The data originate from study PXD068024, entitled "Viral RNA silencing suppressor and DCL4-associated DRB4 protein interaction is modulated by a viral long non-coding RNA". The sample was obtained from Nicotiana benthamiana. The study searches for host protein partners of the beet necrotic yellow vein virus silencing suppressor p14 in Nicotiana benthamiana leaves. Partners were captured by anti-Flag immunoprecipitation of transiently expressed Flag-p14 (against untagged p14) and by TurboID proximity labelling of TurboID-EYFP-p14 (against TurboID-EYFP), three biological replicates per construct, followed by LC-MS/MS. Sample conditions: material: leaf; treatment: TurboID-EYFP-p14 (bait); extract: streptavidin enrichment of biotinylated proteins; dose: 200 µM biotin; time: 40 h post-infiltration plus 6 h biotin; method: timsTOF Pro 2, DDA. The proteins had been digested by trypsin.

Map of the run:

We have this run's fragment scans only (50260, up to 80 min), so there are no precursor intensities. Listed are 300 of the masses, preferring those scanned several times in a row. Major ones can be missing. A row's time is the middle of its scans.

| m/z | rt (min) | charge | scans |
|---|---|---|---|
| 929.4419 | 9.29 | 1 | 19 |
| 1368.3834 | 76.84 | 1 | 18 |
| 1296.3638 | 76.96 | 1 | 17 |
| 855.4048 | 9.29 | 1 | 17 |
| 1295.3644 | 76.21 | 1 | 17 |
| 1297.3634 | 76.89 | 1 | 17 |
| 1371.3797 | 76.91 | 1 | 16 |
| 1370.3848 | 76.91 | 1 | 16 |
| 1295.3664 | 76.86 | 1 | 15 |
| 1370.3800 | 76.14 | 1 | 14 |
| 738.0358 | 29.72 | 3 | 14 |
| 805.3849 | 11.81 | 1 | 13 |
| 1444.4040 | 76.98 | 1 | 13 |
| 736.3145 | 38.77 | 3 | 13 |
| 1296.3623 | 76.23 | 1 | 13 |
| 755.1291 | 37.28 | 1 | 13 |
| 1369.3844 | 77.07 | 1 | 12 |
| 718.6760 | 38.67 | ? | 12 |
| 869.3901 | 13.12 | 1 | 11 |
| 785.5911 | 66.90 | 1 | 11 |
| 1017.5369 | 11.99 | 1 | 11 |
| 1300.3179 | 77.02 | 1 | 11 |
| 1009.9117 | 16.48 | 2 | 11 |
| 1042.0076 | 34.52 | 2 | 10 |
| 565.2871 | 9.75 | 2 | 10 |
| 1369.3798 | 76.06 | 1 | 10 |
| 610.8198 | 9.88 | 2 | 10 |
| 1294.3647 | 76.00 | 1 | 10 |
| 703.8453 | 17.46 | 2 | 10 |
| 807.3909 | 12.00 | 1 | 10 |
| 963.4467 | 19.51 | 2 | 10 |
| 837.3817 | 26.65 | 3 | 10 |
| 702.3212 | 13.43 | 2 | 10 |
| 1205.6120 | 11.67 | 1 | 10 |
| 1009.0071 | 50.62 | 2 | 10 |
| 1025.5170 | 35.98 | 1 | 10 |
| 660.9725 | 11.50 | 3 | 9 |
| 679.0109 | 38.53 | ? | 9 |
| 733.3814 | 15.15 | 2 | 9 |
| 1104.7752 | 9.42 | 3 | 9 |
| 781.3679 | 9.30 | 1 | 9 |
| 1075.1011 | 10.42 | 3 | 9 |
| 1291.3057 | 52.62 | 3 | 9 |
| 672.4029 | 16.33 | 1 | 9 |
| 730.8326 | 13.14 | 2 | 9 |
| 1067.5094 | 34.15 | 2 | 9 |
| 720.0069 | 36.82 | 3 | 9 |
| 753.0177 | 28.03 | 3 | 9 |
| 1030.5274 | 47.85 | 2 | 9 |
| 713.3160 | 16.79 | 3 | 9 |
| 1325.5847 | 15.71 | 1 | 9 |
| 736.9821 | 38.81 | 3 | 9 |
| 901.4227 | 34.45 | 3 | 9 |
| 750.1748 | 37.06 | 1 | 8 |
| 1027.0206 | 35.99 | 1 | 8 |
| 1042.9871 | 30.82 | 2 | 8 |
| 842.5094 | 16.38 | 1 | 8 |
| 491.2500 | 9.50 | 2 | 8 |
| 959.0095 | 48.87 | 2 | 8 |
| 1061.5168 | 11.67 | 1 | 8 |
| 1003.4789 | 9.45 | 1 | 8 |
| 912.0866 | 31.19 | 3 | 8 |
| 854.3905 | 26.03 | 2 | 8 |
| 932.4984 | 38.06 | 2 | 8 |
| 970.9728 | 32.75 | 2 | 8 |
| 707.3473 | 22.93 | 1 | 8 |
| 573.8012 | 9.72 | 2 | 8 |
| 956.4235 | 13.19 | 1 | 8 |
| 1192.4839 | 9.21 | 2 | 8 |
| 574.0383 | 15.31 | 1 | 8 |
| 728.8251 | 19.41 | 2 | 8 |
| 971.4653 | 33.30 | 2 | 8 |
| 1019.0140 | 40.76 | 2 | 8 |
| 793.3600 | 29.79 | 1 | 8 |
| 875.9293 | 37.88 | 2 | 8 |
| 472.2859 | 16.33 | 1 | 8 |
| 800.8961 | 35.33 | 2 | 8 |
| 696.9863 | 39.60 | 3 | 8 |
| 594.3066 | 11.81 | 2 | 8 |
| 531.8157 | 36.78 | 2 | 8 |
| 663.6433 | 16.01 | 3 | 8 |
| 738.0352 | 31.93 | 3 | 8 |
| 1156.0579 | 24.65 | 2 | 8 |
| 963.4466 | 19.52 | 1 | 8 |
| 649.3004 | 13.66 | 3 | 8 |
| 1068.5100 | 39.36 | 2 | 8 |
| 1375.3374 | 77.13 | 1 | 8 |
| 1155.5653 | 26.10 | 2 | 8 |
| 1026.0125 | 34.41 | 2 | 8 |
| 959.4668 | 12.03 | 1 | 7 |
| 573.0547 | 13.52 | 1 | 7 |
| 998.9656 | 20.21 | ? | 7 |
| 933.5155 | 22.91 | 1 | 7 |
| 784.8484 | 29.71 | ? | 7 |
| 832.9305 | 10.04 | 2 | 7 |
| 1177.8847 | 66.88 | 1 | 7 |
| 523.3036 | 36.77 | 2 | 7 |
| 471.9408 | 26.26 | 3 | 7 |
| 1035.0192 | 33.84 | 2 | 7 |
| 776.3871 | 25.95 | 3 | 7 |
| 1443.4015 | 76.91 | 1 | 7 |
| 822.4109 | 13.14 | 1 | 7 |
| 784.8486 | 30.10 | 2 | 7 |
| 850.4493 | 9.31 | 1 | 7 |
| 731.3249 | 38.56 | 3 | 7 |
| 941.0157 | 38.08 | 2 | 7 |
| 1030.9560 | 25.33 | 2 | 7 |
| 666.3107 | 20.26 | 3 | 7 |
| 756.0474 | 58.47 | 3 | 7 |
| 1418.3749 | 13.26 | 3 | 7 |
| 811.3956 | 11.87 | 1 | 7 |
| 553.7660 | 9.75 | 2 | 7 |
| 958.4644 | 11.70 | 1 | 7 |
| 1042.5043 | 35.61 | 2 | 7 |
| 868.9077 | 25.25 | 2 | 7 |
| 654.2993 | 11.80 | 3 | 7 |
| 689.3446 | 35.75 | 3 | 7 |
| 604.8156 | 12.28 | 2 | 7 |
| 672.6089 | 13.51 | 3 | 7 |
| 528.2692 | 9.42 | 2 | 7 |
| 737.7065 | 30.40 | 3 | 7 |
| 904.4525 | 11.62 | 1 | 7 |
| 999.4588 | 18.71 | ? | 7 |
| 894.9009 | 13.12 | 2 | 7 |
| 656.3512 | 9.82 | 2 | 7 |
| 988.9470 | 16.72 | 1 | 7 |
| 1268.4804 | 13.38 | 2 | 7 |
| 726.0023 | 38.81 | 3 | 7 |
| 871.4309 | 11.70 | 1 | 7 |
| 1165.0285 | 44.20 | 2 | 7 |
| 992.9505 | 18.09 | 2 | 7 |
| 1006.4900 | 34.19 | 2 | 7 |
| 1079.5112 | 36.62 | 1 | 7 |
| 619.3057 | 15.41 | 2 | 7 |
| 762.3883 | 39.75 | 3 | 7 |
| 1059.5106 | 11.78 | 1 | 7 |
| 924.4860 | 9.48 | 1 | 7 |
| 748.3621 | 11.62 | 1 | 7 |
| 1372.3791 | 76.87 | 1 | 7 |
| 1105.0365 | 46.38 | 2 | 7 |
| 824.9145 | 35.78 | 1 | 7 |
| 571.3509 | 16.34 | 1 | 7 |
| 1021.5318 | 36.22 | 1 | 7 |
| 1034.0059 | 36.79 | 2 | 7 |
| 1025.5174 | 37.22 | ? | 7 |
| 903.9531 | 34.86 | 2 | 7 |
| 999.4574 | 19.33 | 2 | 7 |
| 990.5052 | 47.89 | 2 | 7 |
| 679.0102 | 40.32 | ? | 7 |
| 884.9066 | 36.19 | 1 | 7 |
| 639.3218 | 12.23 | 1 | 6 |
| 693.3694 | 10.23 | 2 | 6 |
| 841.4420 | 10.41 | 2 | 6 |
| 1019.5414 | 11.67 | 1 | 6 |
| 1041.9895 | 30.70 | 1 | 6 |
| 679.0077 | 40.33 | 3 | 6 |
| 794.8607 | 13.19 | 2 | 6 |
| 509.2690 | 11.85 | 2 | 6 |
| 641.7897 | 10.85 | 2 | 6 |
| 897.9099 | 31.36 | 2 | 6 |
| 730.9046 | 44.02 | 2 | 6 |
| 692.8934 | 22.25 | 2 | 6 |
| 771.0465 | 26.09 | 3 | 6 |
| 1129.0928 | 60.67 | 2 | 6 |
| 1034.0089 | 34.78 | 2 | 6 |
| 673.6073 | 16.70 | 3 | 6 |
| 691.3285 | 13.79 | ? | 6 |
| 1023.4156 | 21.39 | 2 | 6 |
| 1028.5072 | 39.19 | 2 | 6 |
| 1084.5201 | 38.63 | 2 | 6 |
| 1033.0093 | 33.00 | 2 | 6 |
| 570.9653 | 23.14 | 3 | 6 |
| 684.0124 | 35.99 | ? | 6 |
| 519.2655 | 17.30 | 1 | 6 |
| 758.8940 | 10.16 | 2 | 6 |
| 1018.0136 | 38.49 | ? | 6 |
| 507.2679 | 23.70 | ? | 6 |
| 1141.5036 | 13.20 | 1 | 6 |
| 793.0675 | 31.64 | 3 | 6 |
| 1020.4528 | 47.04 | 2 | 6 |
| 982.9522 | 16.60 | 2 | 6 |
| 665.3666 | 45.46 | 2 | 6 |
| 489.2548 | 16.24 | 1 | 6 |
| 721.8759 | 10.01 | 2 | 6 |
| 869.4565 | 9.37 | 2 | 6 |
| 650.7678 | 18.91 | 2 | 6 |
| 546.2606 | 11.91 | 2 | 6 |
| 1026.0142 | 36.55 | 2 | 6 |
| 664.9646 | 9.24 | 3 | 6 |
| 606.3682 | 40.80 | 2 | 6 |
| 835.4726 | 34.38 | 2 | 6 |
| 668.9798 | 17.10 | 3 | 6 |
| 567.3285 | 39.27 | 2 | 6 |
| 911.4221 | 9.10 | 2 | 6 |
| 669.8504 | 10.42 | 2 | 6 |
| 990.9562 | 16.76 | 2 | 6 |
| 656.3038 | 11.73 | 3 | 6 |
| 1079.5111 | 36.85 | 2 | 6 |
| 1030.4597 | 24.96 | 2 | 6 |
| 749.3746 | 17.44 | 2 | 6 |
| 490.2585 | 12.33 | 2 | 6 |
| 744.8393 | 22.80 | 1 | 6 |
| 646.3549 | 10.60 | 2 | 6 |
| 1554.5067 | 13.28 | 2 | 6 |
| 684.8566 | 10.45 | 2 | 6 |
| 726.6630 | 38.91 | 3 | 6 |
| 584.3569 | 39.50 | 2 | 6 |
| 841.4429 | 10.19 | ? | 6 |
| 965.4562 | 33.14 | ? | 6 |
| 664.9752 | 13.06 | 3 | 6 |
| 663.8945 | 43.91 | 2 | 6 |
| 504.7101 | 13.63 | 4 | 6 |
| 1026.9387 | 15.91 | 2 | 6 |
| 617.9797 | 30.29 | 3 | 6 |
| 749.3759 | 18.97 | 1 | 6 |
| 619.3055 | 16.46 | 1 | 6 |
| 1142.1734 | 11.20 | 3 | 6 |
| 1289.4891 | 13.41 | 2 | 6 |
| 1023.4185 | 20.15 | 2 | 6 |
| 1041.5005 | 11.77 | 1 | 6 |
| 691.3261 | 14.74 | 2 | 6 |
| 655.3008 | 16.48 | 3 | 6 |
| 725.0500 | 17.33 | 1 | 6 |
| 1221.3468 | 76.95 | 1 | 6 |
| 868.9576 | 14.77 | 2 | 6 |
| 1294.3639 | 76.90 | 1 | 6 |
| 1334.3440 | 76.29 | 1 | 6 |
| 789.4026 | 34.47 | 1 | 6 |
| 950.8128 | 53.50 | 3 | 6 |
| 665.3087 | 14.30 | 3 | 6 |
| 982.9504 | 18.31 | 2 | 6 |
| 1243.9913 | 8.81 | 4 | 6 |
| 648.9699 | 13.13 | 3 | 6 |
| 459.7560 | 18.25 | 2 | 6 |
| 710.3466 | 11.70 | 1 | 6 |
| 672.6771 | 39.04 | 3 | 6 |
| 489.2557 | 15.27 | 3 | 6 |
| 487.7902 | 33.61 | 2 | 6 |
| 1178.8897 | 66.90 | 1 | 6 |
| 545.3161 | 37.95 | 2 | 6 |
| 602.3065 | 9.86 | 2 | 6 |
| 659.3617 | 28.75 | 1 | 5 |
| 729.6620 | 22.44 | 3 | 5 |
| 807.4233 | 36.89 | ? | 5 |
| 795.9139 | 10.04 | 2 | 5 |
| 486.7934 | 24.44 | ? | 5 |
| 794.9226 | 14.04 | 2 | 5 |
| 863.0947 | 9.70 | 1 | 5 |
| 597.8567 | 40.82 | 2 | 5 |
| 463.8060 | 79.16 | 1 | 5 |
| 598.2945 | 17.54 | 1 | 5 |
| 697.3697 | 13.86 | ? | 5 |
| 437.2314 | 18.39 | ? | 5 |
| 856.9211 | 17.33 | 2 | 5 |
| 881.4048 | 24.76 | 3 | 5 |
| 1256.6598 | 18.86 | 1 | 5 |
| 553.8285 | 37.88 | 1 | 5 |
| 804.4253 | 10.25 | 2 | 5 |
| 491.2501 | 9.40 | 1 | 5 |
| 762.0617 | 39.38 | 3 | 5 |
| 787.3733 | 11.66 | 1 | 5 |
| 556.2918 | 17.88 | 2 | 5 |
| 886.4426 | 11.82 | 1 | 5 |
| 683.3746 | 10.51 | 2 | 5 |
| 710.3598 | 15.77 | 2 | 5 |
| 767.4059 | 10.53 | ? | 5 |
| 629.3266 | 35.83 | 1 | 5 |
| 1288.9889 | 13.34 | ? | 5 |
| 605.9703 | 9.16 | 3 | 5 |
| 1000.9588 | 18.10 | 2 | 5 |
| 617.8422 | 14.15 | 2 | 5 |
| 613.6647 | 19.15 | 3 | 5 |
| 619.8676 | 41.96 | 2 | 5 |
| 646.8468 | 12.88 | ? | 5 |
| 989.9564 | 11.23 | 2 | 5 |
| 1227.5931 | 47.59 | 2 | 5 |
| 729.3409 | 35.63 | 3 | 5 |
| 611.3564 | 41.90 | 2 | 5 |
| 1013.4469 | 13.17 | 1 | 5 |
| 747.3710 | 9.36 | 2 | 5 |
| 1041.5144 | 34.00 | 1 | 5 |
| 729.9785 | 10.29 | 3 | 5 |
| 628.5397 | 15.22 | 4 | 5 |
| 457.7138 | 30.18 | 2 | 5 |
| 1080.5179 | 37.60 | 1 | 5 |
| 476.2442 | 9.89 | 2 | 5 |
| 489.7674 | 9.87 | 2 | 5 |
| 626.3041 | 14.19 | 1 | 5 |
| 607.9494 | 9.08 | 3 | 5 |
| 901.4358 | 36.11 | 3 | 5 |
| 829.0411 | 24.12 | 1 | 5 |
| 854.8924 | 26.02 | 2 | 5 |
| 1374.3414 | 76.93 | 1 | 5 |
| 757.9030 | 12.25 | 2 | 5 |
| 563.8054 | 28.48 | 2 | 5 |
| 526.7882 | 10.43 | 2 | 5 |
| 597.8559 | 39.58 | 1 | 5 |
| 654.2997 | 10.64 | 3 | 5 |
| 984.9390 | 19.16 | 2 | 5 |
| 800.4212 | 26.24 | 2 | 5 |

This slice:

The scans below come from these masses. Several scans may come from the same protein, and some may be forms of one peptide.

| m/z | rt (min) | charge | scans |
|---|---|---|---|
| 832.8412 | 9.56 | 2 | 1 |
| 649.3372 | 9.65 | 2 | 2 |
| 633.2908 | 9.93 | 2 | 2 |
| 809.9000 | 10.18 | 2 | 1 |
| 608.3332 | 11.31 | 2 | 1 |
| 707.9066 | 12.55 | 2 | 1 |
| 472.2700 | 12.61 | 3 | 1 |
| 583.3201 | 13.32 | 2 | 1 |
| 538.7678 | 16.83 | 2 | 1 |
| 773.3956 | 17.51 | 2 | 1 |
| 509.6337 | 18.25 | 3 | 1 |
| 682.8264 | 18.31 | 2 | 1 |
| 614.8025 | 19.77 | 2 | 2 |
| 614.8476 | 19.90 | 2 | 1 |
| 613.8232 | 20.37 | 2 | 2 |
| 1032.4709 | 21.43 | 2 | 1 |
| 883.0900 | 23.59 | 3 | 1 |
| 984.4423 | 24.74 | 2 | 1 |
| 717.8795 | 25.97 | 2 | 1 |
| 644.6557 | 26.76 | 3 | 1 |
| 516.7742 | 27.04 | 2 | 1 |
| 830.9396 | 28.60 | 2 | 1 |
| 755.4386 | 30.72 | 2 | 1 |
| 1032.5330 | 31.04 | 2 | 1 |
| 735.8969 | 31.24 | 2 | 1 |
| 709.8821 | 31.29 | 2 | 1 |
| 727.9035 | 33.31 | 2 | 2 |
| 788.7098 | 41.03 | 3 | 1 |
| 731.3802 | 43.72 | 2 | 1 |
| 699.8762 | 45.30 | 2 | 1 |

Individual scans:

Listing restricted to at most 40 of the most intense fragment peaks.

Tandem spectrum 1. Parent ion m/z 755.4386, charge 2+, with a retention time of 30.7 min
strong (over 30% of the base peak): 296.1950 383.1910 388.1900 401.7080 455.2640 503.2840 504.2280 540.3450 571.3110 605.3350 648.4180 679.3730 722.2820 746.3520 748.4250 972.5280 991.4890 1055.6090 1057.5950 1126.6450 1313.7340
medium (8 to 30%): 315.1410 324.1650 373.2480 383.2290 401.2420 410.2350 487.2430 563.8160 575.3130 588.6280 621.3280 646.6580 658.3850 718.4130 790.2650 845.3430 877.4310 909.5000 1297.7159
Candidate: VIGNAPQLITIGADK 0.90
Protein: Uncharacterized protein LOC104245396 (LOC104245396, A0A1U7YKE8, Nicotiana sylvestris)
Fragment ions: 455.26 b5, 503.28 y5, 1055.61 y10, 1126.65 y11, 1297.72 y13

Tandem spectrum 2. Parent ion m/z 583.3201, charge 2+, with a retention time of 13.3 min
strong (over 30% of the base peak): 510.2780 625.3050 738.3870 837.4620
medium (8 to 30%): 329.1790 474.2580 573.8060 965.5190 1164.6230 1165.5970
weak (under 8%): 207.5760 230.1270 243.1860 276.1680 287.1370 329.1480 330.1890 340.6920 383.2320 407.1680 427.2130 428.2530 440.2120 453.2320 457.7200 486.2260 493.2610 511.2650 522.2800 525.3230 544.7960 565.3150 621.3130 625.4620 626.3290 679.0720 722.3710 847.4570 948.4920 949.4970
Candidate: SLQVIDPHTR 0.99
Protein: Eukaryotic translation initiation factor 3 subunit C (LOC104216595, A0A1U7VST9, Nicotiana sylvestris)
Fragment ions: 276.17 y2, 329.18 b3, 428.25 b4, 474.26 y8-H2O²⁺, 493.26 y4-NH3, 510.28 y4, 625.31 y5, 738.39 y6, 837.46 y7, 948.49 y8-NH3, 965.52 y8

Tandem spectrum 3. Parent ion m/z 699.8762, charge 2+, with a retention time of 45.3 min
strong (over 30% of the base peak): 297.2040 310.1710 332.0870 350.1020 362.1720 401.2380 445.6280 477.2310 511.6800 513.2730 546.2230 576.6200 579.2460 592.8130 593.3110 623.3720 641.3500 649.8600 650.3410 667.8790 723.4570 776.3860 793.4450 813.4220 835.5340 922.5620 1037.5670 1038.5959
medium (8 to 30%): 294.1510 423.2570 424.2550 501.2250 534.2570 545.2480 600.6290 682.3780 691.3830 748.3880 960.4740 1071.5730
Candidate: TLM(ox)DSLVSLIYK 0.99
Protein: Eukaryotic translation initiation factor 3 subunit C (LOC104216595, A0A1U7VST9, Nicotiana sylvestris)
Fragment ions: 310.17 y2, 332.09 int(M(ox)DS-H2O), 350.10 int(M(ox)DS), 362.17 b3, 423.26 y3, 546.22 b5-H2O, 592.81 y10²⁺, 623.37 y5, 667.88 p-CH4SO²⁺, 748.39 a7, 776.39 b7, 835.53 y7, 922.56 y8, 1037.57 y9, 1071.57 b10-H2O

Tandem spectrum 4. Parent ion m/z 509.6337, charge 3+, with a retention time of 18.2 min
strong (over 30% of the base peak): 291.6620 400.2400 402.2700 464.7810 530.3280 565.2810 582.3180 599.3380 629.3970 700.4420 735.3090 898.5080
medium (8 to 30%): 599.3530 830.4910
Candidate: KKENVVEAVQGVVK 0.90
Protein: Uncharacterized protein LOC104245396 (LOC104245396, A0A1U7YKE8, Nicotiana sylvestris)
Fragment ions: 291.66 b5-NH3²⁺, 402.27 y4, 464.78 y9²⁺, 530.33 y5, 582.32 b5-NH3, 599.35 b5, 629.40 y6, 700.44 y7, 898.51 b8

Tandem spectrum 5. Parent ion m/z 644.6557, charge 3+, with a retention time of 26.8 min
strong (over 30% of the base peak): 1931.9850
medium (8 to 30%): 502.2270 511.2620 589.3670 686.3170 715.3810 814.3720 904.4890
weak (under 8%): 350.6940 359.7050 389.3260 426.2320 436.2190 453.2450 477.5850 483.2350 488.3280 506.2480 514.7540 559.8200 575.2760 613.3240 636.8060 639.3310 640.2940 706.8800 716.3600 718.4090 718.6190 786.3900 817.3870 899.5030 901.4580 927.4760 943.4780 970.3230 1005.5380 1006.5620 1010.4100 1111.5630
Candidate: (pyro)-QFKDPSQITWETVNKK 0.90
Protein: Eukaryotic translation initiation factor 3 subunit C (LOC104216595, A0A1U7VST9, Nicotiana sylvestris)
Fragment ions: 359.71 y6²⁺, 426.23 int(PSQI), 488.33 y4, 502.23 b4, 506.25 b9-NH3²⁺, 514.75 b9²⁺, 559.82 y9²⁺, 589.37 y5, 686.32 b6, 706.88 y12-H2O²⁺, 718.41 y6, 814.37 b7, 904.49 y7, 1005.54 y8, 1931.99 p

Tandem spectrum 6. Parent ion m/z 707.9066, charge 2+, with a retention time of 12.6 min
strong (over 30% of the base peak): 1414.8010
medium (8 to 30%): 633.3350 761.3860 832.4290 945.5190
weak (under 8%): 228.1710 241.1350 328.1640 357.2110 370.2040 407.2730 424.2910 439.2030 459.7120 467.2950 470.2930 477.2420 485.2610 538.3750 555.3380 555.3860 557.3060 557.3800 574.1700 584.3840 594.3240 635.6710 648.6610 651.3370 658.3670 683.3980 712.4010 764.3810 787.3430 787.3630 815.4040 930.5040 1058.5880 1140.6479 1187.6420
Candidate: VKELLAQGVSQSR 0.99
Protein: Eukaryotic translation initiation factor 3 subunit C (LOC104216595, A0A1U7VST9, Nicotiana sylvestris)
Fragment ions: 228.17 b2, 357.21 b3, 470.29 b4, 477.24 y4, 594.32 y11²⁺, 633.34 y6, 658.37 y12²⁺, 761.39 y7, 815.40 y8-NH3, 832.43 y8, 945.52 y9, 1058.59 y10, 1187.64 y11, 1414.80 p

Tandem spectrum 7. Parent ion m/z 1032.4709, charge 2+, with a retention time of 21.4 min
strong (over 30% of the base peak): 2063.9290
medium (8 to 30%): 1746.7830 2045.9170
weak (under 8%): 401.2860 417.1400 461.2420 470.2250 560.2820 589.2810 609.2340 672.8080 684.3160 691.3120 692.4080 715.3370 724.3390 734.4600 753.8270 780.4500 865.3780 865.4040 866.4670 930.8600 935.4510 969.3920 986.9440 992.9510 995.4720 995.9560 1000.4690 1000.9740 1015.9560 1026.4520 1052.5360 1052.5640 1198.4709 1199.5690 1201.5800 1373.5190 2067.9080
Candidate: STEGLM(ox)TEM(ox)GESSGAYIIR 0.90
Protein: Sucrose-phosphate synthase (SPSA, Q9SNY7, Nicotiana tabacum)
Fragment ions: 401.29 y3, 470.23 b5-H2O, 692.41 y6, 715.34 y13²⁺, 865.38 b8, 865.40 y16-NH3²⁺, 866.47 y8, 1000.47 p-CH4SO²⁺, 1000.97 p-CH4SO²⁺ 13C, 1052.54 y10, 1198.47 b11, 1199.57 y11, 1746.78 y16, 2063.93 p

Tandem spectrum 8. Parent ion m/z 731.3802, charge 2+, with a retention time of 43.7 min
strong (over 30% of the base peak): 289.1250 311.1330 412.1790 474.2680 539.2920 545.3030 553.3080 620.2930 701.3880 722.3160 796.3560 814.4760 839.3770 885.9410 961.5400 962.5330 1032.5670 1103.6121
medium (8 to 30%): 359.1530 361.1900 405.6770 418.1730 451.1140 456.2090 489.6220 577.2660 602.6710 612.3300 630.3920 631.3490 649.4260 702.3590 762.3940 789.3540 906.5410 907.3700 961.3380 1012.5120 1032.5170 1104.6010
Candidate: TDAAAAFLASLEGPK 0.90
Protein: Uncharacterized protein LOC104245396 (LOC104245396, A0A1U7YKE8, Nicotiana sylvestris)
Fragment ions: 359.15 b4, 361.19 int(AAAF), 412.18 b5-H2O, 612.33 y6-H2O, 701.39 y7, 814.48 y8, 961.54 y9, 1032.52 b11, 1032.57 y10, 1103.61 y11

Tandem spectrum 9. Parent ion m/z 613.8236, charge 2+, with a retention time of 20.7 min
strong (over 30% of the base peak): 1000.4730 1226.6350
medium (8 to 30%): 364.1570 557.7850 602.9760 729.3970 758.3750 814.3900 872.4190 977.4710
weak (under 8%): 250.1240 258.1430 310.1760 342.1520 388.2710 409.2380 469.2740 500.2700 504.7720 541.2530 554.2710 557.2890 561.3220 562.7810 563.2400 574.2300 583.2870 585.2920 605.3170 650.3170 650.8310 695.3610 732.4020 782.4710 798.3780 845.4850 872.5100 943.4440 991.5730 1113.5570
Candidate: LLGAGGYGEVYK 0.99
Protein: Wall-associated receptor kinase-like 20 (LOC104211215, A0A1U7V0N2, Nicotiana sylvestris)
Fragment ions: 310.18 y2, 409.24 y3, 469.27 b6, 557.29 y11²⁺, 605.32 p-NH3²⁺, 758.38 y6, 798.38 y7-NH3, 872.42 y8, 943.44 y9, 1000.47 y10, 1113.56 y11, 1226.64 p

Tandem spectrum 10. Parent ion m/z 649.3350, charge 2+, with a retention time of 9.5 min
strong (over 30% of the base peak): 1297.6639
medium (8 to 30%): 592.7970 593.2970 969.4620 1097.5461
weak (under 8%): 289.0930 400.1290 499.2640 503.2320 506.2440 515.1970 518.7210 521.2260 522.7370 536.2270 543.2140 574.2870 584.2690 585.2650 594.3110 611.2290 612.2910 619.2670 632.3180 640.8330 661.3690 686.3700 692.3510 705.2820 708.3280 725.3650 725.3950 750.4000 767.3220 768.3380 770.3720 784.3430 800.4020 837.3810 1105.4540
Candidate: LSKDEINSTYK 0.99
Protein: Sucrose-phosphate synthase (SPSA, Q9SNY7, Nicotiana tabacum)
Fragment ions: 584.27 y10-NH3²⁺, 592.80 y10²⁺, 612.29 y5, 640.83 p-NH3²⁺, 686.37 b6, 725.40 y6, 800.40 b7, 969.46 y8, 1097.55 y9, 1297.66 p

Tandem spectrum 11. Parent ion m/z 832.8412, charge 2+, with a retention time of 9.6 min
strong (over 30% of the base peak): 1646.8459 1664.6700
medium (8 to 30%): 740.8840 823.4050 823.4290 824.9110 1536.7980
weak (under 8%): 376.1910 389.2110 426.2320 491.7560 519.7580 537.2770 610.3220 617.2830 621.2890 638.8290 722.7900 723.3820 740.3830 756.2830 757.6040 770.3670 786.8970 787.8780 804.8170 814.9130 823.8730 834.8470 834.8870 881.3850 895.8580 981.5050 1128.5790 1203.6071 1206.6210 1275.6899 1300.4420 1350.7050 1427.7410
Candidate: GYGGGDGGYGGGGGYGGGSR 0.60
Protein: Glycine-rich protein 2 (GRP-2, P27484, Nicotiana sylvestris), if the peptide is right
Fragment ions: 376.19 y4, 722.79 y18²⁺, 881.39 y11, 1664.67 p

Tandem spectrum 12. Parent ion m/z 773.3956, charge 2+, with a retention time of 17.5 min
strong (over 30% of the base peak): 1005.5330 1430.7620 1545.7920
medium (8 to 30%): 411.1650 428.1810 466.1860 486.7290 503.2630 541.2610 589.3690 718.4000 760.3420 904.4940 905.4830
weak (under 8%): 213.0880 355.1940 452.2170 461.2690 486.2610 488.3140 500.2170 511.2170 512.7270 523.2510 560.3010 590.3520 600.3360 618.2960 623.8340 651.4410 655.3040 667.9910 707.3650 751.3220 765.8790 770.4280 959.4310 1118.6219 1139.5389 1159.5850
Compared with scan 5, the neutral mass is about 386.17 Da lighter. Recurring here: that scan's y5, y6, y7 and y8.
Candidate: DPSQITWETVNKK 0.99
Protein: Eukaryotic translation initiation factor 3 subunit C (LOC104216595, A0A1U7VST9, Nicotiana sylvestris)
Fragment ions: 213.09 b2, 428.18 b4, 488.31 y4, 503.26 y8²⁺, 523.25 b5-H2O, 541.26 b5, 589.37 y5, 623.83 y10²⁺, 707.37 y12-NH3²⁺, 718.40 y6, 904.49 y7, 1005.53 y8, 1118.62 y9, 1139.54 b10-H2O, 1430.76 y12, 1545.79 p

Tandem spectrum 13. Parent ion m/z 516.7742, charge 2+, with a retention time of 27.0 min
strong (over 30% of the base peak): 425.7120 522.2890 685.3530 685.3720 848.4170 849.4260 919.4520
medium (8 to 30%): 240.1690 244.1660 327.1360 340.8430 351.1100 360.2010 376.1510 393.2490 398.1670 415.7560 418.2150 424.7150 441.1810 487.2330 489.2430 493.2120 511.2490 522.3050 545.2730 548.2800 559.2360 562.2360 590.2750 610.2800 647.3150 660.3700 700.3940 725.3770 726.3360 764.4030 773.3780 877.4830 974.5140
Candidate: LAYYEFVK 0.99
Protein: Protein CYPRO4 (LOC104222906, A0A1U7VXM5, Nicotiana sylvestris)
Fragment ions: 393.25 y3, 398.17 int(AYY), 424.72 y6²⁺, 511.25 b4, 522.29 y4, 685.35 y5, 848.42 y6, 919.45 y7

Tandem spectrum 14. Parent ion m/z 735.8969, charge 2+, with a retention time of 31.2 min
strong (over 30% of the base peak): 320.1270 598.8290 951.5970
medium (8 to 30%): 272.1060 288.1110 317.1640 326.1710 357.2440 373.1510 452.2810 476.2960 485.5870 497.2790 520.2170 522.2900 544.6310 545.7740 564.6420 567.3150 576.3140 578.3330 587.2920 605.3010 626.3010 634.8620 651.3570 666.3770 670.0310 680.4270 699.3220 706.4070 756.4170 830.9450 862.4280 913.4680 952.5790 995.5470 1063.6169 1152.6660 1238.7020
Candidate: TMSAEPVAVVELPK 0.90
Protein: carotenoid 9,10-dioxygenase (LOC104232695, A0A1U7XCS8, Nicotiana sylvestris)
Fragment ions: 320.13 b3, 326.17 int(EPV), 357.24 y3, 373.15 b4-H2O, 476.30 y9²⁺, 520.22 b5, 951.60 y9, 1063.62 y10-NH3, 1238.70 y12

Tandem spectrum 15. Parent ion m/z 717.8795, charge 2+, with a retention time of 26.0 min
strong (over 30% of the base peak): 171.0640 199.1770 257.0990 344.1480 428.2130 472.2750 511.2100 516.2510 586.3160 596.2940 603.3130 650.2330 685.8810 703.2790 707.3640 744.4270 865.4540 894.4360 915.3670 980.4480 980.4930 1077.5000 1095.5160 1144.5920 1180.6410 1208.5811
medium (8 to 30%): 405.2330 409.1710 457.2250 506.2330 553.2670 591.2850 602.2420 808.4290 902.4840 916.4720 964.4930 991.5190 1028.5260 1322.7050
Candidate: ILLDDGTSNVLM(ox)K 0.99
Protein: Uncharacterized protein LOC104245396 (LOC104245396, A0A1U7YKE8, Nicotiana sylvestris)
Fragment ions: 199.18 a2, 344.15 int(LDD), 603.31 y5-NH3, 685.88 p-CH4SO²⁺, 707.36 y6, 744.43 y7-CH4SO, 808.43 y7, 865.45 y8, 916.47 y9-CH4SO, 1028.53 b10, 1077.50 y10-H2O, 1095.52 y10, 1144.59 y11-CH4SO, 1208.58 y11

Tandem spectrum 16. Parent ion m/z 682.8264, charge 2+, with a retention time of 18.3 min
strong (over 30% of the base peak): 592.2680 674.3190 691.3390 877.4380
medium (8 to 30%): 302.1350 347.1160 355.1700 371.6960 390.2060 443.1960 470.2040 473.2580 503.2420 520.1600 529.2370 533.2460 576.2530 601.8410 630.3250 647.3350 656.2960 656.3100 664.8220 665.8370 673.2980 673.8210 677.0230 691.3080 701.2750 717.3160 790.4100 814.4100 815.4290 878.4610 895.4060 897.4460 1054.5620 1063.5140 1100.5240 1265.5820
Candidate: VSDWSVVDSGSAR 0.99
Protein: Uncharacterized protein LOC104245396 (LOC104245396, A0A1U7YKE8, Nicotiana sylvestris)
Fragment ions: 302.14 b3, 390.21 y4, 470.20 b4-H2O, 592.27 y6, 656.31 b6-H2O, 673.82 p-H2O²⁺, 674.32 b6, 691.34 y7, 790.41 y8, 877.44 y9, 1063.51 y10, 1265.58 y12

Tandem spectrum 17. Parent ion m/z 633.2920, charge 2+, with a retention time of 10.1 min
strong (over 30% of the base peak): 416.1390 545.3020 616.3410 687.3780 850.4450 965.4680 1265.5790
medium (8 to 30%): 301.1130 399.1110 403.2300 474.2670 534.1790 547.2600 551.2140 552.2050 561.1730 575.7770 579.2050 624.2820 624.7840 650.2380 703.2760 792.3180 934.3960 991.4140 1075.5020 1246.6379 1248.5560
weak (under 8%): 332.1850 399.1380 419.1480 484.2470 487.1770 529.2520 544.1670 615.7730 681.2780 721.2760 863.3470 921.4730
Candidate: DGQDYAAAAAGAGK 0.99
Protein: a variant or close relative of Eukaryotic translation initiation factor 3 subunit C (LOC104216595, A0A1U7VST9, Nicotiana sylvestris)
Fragment ions: 301.11 b3, 399.11 b4-NH3, 403.23 y5, 416.14 b4, 474.27 y6, 545.30 y7, 547.26 y12²⁺, 575.78 y13²⁺, 579.21 b5, 616.34 y8, 624.28 p-H2O²⁺, 624.78 p-NH3²⁺, 650.24 b6, 687.38 y9, 703.28 b7-H2O, 721.28 b7, 792.32 b8, 850.45 y10, 863.35 b9, 934.40 b10, 965.47 y11, 991.41 b11, 1075.50 y12-H2O, 1265.58 p

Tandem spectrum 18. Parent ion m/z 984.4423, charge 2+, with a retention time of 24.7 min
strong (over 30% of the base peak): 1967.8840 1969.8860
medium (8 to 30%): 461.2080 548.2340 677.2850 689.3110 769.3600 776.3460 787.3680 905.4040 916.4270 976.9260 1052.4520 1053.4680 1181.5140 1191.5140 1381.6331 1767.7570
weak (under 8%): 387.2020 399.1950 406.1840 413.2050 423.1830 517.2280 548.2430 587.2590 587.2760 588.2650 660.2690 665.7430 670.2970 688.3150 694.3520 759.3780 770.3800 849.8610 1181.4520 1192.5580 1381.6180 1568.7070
Candidate: SLAEGETVEFEVESGGDGR 0.99
Protein: Glycine-rich protein 2 (GRP-2, P27484, Nicotiana sylvestris)
Fragment ions: 461.21 y5, 548.24 y6, 587.26 b6, 660.27 y7-NH3, 670.30 b7-H2O, 677.29 y7, 688.32 b7, 769.36 b8-H2O, 776.35 y8, 787.37 b8, 905.40 y9, 916.43 b9, 1052.45 y10, 1181.51 y11, 1192.56 b11, 1381.62 y13, 1767.76 y17, 1967.88 p

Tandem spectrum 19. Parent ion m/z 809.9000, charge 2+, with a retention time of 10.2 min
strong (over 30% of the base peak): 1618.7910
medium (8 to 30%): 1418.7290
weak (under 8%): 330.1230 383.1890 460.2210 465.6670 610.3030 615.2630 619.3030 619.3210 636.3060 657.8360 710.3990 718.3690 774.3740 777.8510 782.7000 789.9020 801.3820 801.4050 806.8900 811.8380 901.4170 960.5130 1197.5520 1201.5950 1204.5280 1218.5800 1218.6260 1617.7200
Candidate: AESIEENKVVEESR 0.90
Protein: Eukaryotic translation initiation factor 3 subunit C (LOC104216595, A0A1U7VST9, Nicotiana sylvestris)
Fragment ions: 383.19 b4-H2O, 619.30 y5, 657.84 y11-NH3²⁺, 718.37 y6, 774.37 y13²⁺, 801.38 p-NH3²⁺, 901.42 b8, 960.51 y8, 1218.58 y10, 1418.73 y12, 1618.79 p

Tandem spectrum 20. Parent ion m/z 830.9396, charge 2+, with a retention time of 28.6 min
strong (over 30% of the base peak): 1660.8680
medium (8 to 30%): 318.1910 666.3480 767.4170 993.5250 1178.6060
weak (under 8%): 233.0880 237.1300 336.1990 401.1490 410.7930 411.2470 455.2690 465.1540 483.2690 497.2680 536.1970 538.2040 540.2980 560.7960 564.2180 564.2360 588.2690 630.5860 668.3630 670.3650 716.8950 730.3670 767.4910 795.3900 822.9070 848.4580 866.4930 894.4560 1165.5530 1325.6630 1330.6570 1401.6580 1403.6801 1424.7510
Candidate: HVVFGQVVEGYDAIK 0.75
Fragment ions: 237.13 b2, 318.19 b3-H2O, 336.20 b3, 483.27 b4, 497.27 y9²⁺, 540.30 b5, 666.35 y6, 668.36 b6, 767.42 b7, 795.39 y7, 866.49 b8, 894.46 y8, 993.53 y9, 1178.61 y11, 1325.66 y12, 1330.66 b12, 1401.66 b13, 1424.75 y13, 1660.87 p

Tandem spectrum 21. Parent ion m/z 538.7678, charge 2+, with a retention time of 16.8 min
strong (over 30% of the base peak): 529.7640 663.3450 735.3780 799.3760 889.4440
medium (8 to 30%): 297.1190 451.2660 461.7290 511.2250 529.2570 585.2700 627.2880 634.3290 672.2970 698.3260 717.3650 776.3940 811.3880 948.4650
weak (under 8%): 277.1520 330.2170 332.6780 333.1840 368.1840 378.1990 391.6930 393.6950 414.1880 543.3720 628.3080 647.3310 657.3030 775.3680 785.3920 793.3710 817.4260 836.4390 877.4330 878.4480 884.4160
Candidate: QADVPDIYR 0.75
Protein: Sucrose-phosphate synthase (SPSA, Q9SNY7, Nicotiana tabacum), if the peptide is right
Fragment ions: 297.12 b3-H2O, 451.27 y3, 529.76 p-H2O²⁺, 663.35 y5, 877.43 y7, 884.42 b8-H2O, 948.47 y8

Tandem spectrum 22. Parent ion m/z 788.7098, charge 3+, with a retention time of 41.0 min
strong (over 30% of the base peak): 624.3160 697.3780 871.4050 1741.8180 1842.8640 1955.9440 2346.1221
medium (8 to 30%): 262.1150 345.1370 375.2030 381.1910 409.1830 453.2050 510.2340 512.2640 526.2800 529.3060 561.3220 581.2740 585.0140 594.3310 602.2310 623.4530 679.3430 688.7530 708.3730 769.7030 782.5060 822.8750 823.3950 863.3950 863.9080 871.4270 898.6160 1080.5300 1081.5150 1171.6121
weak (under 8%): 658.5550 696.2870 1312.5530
Candidate: GFGFITPDDGGEDLFVHQSGIR 0.90
Protein: Glycine-rich protein 2 (GRP-2, P27484, Nicotiana sylvestris)
Fragment ions: 262.12 b3, 381.19 a4, 409.18 b4, 679.34 y12²⁺, 697.38 y6, 769.70 y21³⁺, 822.88 y15²⁺, 871.41 y16²⁺, 1080.53 y20²⁺, 1171.61 y10, 1741.82 y16, 1842.86 y17, 1955.94 y18

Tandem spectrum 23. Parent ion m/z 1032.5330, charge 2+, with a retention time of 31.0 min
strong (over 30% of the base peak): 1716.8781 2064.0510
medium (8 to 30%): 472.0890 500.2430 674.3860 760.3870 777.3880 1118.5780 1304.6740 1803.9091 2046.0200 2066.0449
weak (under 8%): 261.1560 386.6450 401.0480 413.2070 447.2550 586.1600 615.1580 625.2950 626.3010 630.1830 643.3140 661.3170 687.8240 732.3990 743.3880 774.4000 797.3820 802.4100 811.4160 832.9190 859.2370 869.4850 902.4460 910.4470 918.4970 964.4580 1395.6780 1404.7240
Candidate: FLSPSEVSVDTVEGGNTVVK 0.90
Protein: Dihydrolipoyl dehydrogenase (LOC104240233, A0A1U7XQY7, Nicotiana sylvestris)
Fragment ions: 261.16 b2, 413.21 int(PSEV), 643.31 b6-H2O, 661.32 b6, 674.39 y7, 732.40 a7, 760.39 b7, 902.45 y18²⁺, 1118.58 y11, 1304.67 y13, 1716.88 y17, 1803.91 y18, 2064.05 p

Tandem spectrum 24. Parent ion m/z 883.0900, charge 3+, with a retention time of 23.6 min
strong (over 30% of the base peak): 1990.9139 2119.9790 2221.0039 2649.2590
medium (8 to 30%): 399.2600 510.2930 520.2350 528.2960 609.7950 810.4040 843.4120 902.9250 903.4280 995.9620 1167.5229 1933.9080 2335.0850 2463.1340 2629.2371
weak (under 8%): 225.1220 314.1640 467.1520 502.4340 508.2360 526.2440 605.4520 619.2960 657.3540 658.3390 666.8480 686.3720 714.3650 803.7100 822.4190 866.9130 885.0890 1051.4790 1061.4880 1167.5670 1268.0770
Candidate: LAELTEGEGEAESIEENKVVEESR 0.90
Protein: Eukaryotic translation initiation factor 3 subunit C (LOC104216595, A0A1U7VST9, Nicotiana sylvestris)
Fragment ions: 510.29 b5-H2O, 520.24 y4, 528.30 b5, 609.80 y10²⁺, 619.30 y5, 657.35 b6, 686.37 a7, 714.37 b7, 843.41 b8, 902.93 y16²⁺, 903.43 y16²⁺ 13C, 995.96 y18²⁺, 1051.48 y19-H2O²⁺, 1167.57 y21²⁺, 1933.91 y17, 1990.91 y18, 2119.98 y19, 2221.00 y20, 2463.13 y22

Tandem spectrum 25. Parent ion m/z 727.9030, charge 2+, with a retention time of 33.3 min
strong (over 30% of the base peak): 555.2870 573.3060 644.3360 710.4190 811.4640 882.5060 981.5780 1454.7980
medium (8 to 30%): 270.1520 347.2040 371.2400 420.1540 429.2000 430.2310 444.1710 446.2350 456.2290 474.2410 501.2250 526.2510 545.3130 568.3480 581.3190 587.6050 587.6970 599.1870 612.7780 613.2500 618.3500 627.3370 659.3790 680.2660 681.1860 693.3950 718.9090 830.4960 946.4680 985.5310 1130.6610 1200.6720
Candidate: GPTAFVATPELVPR 0.90
Protein: Eukaryotic translation initiation factor 3 subunit C (LOC104216595, A0A1U7VST9, Nicotiana sylvestris)
Fragment ions: 371.24 y3, 456.23 b5-H2O, 474.24 b5, 555.29 b6-H2O, 573.31 b6, 644.34 b7, 693.40 y6-NH3, 710.42 y6, 718.91 p-H2O²⁺, 811.46 y7, 882.51 y8, 981.58 y9, 1454.80 p

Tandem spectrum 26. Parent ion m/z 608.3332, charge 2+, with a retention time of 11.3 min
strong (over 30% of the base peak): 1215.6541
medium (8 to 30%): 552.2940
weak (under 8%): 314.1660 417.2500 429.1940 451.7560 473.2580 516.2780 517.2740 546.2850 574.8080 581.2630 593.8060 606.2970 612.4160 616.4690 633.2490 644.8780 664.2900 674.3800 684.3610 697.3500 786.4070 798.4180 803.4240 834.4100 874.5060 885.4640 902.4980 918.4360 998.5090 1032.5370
Candidate: IAEVEKEIER 0.95
Protein: Uncharacterized protein LOC104234714 isoform X1 (LOC104234714, A0A1U7X3C3, Nicotiana sylvestris)
Fragment ions: 314.17 b3, 417.25 y3, 451.76 y7²⁺, 516.28 y8²⁺, 546.29 y4, 674.38 y5, 786.41 y6-NH3, 803.42 y6, 885.46 y7-NH3, 902.50 y7, 1215.65 p

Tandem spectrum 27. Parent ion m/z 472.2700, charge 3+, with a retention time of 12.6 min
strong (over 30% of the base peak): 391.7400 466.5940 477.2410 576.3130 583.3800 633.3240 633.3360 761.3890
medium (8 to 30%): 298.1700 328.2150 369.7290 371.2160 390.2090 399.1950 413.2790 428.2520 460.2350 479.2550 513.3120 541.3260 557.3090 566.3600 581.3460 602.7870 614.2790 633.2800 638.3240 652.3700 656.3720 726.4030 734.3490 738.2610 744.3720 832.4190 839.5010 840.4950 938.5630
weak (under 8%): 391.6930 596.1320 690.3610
Same neutral mass as scan 6, in a different charge state and at about the same time. Recurring here: that scan's y4, y6, y7 and y8.
Candidate: VKELLAQGVSQSR 0.99
Protein: Eukaryotic translation initiation factor 3 subunit C (LOC104216595, A0A1U7VST9, Nicotiana sylvestris)
Fragment ions: 390.21 y3, 391.74 b7²⁺, 466.59 p-NH3³⁺, 477.24 y4, 513.31 b10²⁺, 566.36 b5-NH3, 576.31 y5, 583.38 b5, 633.34 y6, 744.37 y7-NH3, 761.39 y7, 832.42 y8, 839.50 b8, 938.56 b9

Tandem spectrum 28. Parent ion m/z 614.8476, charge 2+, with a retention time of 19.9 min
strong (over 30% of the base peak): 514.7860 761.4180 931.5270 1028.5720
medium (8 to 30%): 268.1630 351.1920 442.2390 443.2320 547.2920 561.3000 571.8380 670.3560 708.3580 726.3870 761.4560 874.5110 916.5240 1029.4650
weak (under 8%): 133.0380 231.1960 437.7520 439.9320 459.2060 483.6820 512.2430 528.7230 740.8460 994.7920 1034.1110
Candidate: SLPGLTIDEKR 0.85 / SLPGITIDEKR 0.15
Protein: Dihydrolipoyl dehydrogenase (LOC104240233, A0A1U7XQY7, Nicotiana sylvestris)
Fragment ions for the leading candidate: 437.75 y7²⁺, 514.79 y9²⁺, 547.29 y4, 761.42 y6, 874.51 y7, 931.53 y8, 1028.57 y9

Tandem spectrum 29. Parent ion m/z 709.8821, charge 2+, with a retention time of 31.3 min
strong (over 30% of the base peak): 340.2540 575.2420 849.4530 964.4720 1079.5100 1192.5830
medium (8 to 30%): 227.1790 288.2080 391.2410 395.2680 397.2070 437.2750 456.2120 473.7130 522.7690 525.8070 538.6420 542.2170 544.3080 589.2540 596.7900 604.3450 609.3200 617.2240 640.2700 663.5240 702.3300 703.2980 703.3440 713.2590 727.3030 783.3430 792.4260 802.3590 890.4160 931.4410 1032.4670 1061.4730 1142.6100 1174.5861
Compared with scan 15, this peptide measures about 15.99 Da lighter. Shifted by that mass: scan 15's y7 to 792.43, y8 to 849.45, y10 to 1079.51, y11 to 1192.58.
Candidate: ILLDDGTSNVLMK 0.99
Protein: Uncharacterized protein LOC104245396 (LOC104245396, A0A1U7YKE8, Nicotiana sylvestris)
Fragment ions: 227.18 b2, 340.25 b3, 391.24 y3, 437.28 b4-H2O, 596.79 y11²⁺, 604.35 y5, 609.32 b6-H2O, 792.43 y7, 849.45 y8, 964.47 y9, 1061.47 y10-H2O, 1079.51 y10, 1174.59 y11-H2O, 1192.58 y11

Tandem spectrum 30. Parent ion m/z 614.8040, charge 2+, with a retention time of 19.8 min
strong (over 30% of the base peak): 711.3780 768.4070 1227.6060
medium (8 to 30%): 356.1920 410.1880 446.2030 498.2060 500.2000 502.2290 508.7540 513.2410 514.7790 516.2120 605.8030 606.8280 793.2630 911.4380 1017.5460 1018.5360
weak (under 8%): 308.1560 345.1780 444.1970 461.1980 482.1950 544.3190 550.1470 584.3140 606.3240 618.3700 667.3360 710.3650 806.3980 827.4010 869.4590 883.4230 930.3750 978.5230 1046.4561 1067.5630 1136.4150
Candidate: (pyro)-QTFTGPPENVR 0.90
Protein: Eukaryotic translation initiation factor 3 subunit C (LOC104216595, A0A1U7VST9, Nicotiana sylvestris)
Fragment ions: 356.19 y6²⁺, 461.20 b4, 508.75 y9²⁺, 605.80 p-H2O²⁺, 711.38 y6, 768.41 y7, 869.46 y8

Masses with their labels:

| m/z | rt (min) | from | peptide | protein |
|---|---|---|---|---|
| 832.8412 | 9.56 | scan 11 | GYGGGDGGYGGGGGYGGGSR (uncertain) | GRP-2, if the peptide is right |
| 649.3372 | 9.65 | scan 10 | LSKDEINSTYK | SPSA |
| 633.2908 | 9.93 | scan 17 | DGQDYAAAAAGAGK | a variant or close relative of Eukaryotic translation initiation factor 3 subunit C (A0A1U7VST9) |
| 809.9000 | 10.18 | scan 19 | AESIEENKVVEESR | Eukaryotic translation initiation factor 3 subunit C (A0A1U7VST9) |
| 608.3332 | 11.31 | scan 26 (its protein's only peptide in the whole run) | IAEVEKEIER | Uncharacterized protein LOC104234714 isoform X1 (A0A1U7X3C3) (rests on one peptide) |
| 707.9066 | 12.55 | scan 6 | VKELLAQGVSQSR | Eukaryotic translation initiation factor 3 subunit C (A0A1U7VST9) |
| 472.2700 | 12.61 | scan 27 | VKELLAQGVSQSR | Eukaryotic translation initiation factor 3 subunit C (A0A1U7VST9) |
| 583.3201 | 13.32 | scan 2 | SLQVIDPHTR | Eukaryotic translation initiation factor 3 subunit C (A0A1U7VST9) |
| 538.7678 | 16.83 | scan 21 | QADVPDIYR (uncertain) | SPSA, if the peptide is right |
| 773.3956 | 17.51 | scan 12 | DPSQITWETVNKK | Eukaryotic translation initiation factor 3 subunit C (A0A1U7VST9) |
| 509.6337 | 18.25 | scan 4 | KKENVVEAVQGVVK | Uncharacterized protein LOC104245396 (A0A1U7YKE8) |
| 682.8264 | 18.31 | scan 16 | VSDWSVVDSGSAR | Uncharacterized protein LOC104245396 (A0A1U7YKE8) |
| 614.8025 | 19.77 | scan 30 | (pyro)-QTFTGPPENVR | Eukaryotic translation initiation factor 3 subunit C (A0A1U7VST9) |
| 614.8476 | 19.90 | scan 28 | SLPGLTIDEKR | Dihydrolipoyl dehydrogenase (A0A1U7XQY7) |
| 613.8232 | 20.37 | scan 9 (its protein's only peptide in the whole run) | LLGAGGYGEVYK | Wall-associated receptor kinase-like 20 (A0A1U7V0N2) (rests on one peptide) |
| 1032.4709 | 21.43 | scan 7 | STEGLM(ox)TEM(ox)GESSGAYIIR | SPSA |
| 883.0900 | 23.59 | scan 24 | LAELTEGEGEAESIEENKVVEESR | Eukaryotic translation initiation factor 3 subunit C (A0A1U7VST9) |
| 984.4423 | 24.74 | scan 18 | SLAEGETVEFEVESGGDGR | GRP-2 |
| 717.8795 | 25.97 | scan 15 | ILLDDGTSNVLM(ox)K | Uncharacterized protein LOC104245396 (A0A1U7YKE8) |
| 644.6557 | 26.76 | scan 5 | (pyro)-QFKDPSQITWETVNKK | Eukaryotic translation initiation factor 3 subunit C (A0A1U7VST9) |
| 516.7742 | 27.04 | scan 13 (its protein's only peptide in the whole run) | LAYYEFVK | Protein CYPRO4 (A0A1U7VXM5) (rests on one peptide) |
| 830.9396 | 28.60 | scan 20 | HVVFGQVVEGYDAIK (uncertain) | - |
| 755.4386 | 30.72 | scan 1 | VIGNAPQLITIGADK | Uncharacterized protein LOC104245396 (A0A1U7YKE8) |
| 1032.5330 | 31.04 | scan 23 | FLSPSEVSVDTVEGGNTVVK | Dihydrolipoyl dehydrogenase (A0A1U7XQY7) |
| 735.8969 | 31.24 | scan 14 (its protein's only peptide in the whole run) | TMSAEPVAVVELPK | carotenoid 9,10-dioxygenase (A0A1U7XCS8) (rests on one peptide) |
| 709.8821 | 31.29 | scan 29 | ILLDDGTSNVLMK | Uncharacterized protein LOC104245396 (A0A1U7YKE8) |
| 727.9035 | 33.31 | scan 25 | GPTAFVATPELVPR | Eukaryotic translation initiation factor 3 subunit C (A0A1U7VST9) |
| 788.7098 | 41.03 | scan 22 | GFGFITPDDGGEDLFVHQSGIR | GRP-2 |
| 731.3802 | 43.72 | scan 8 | TDAAAAFLASLEGPK | Uncharacterized protein LOC104245396 (A0A1U7YKE8) |
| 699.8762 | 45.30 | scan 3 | TLM(ox)DSLVSLIYK | Eukaryotic translation initiation factor 3 subunit C (A0A1U7VST9) |

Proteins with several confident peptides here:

- Scans 1, 4, 8, 15, 16 and 29: 5 peptides of Uncharacterized protein LOC104245396 (LOC104245396, A0A1U7YKE8, Nicotiana sylvestris). These scans cover residues 271-285, 505-517, 577-589, 997-1010 and 1146-1160 of its 1390 residues.
- Scans 2, 3, 5, 6, 12, 17, 19, 24, 25, 27 and 30: 10 peptides of Eukaryotic translation initiation factor 3 subunit C (LOC104216595, A0A1U7VST9, Nicotiana sylvestris) or of its close relatives.
- Scans 7 and 10: 2 peptides of Sucrose-phosphate synthase (SPSA, Q9SNY7, Nicotiana tabacum). These scans cover residues 240-258 and 353-363 of its 1054 residues. Scan 21 may belong here too.
- Scans 18 and 22: 2 peptides of Glycine-rich protein 2 (GRP-2, P27484, Nicotiana sylvestris). These scans cover residues 21-42 and 48-66 of its 214 residues. Scan 11 may belong here too.
- Scans 23 and 28: 2 peptides of Dihydrolipoyl dehydrogenase (LOC104240233, A0A1U7XQY7, Nicotiana sylvestris). These scans cover residues 154-173 and 187-197 of its 504 residues.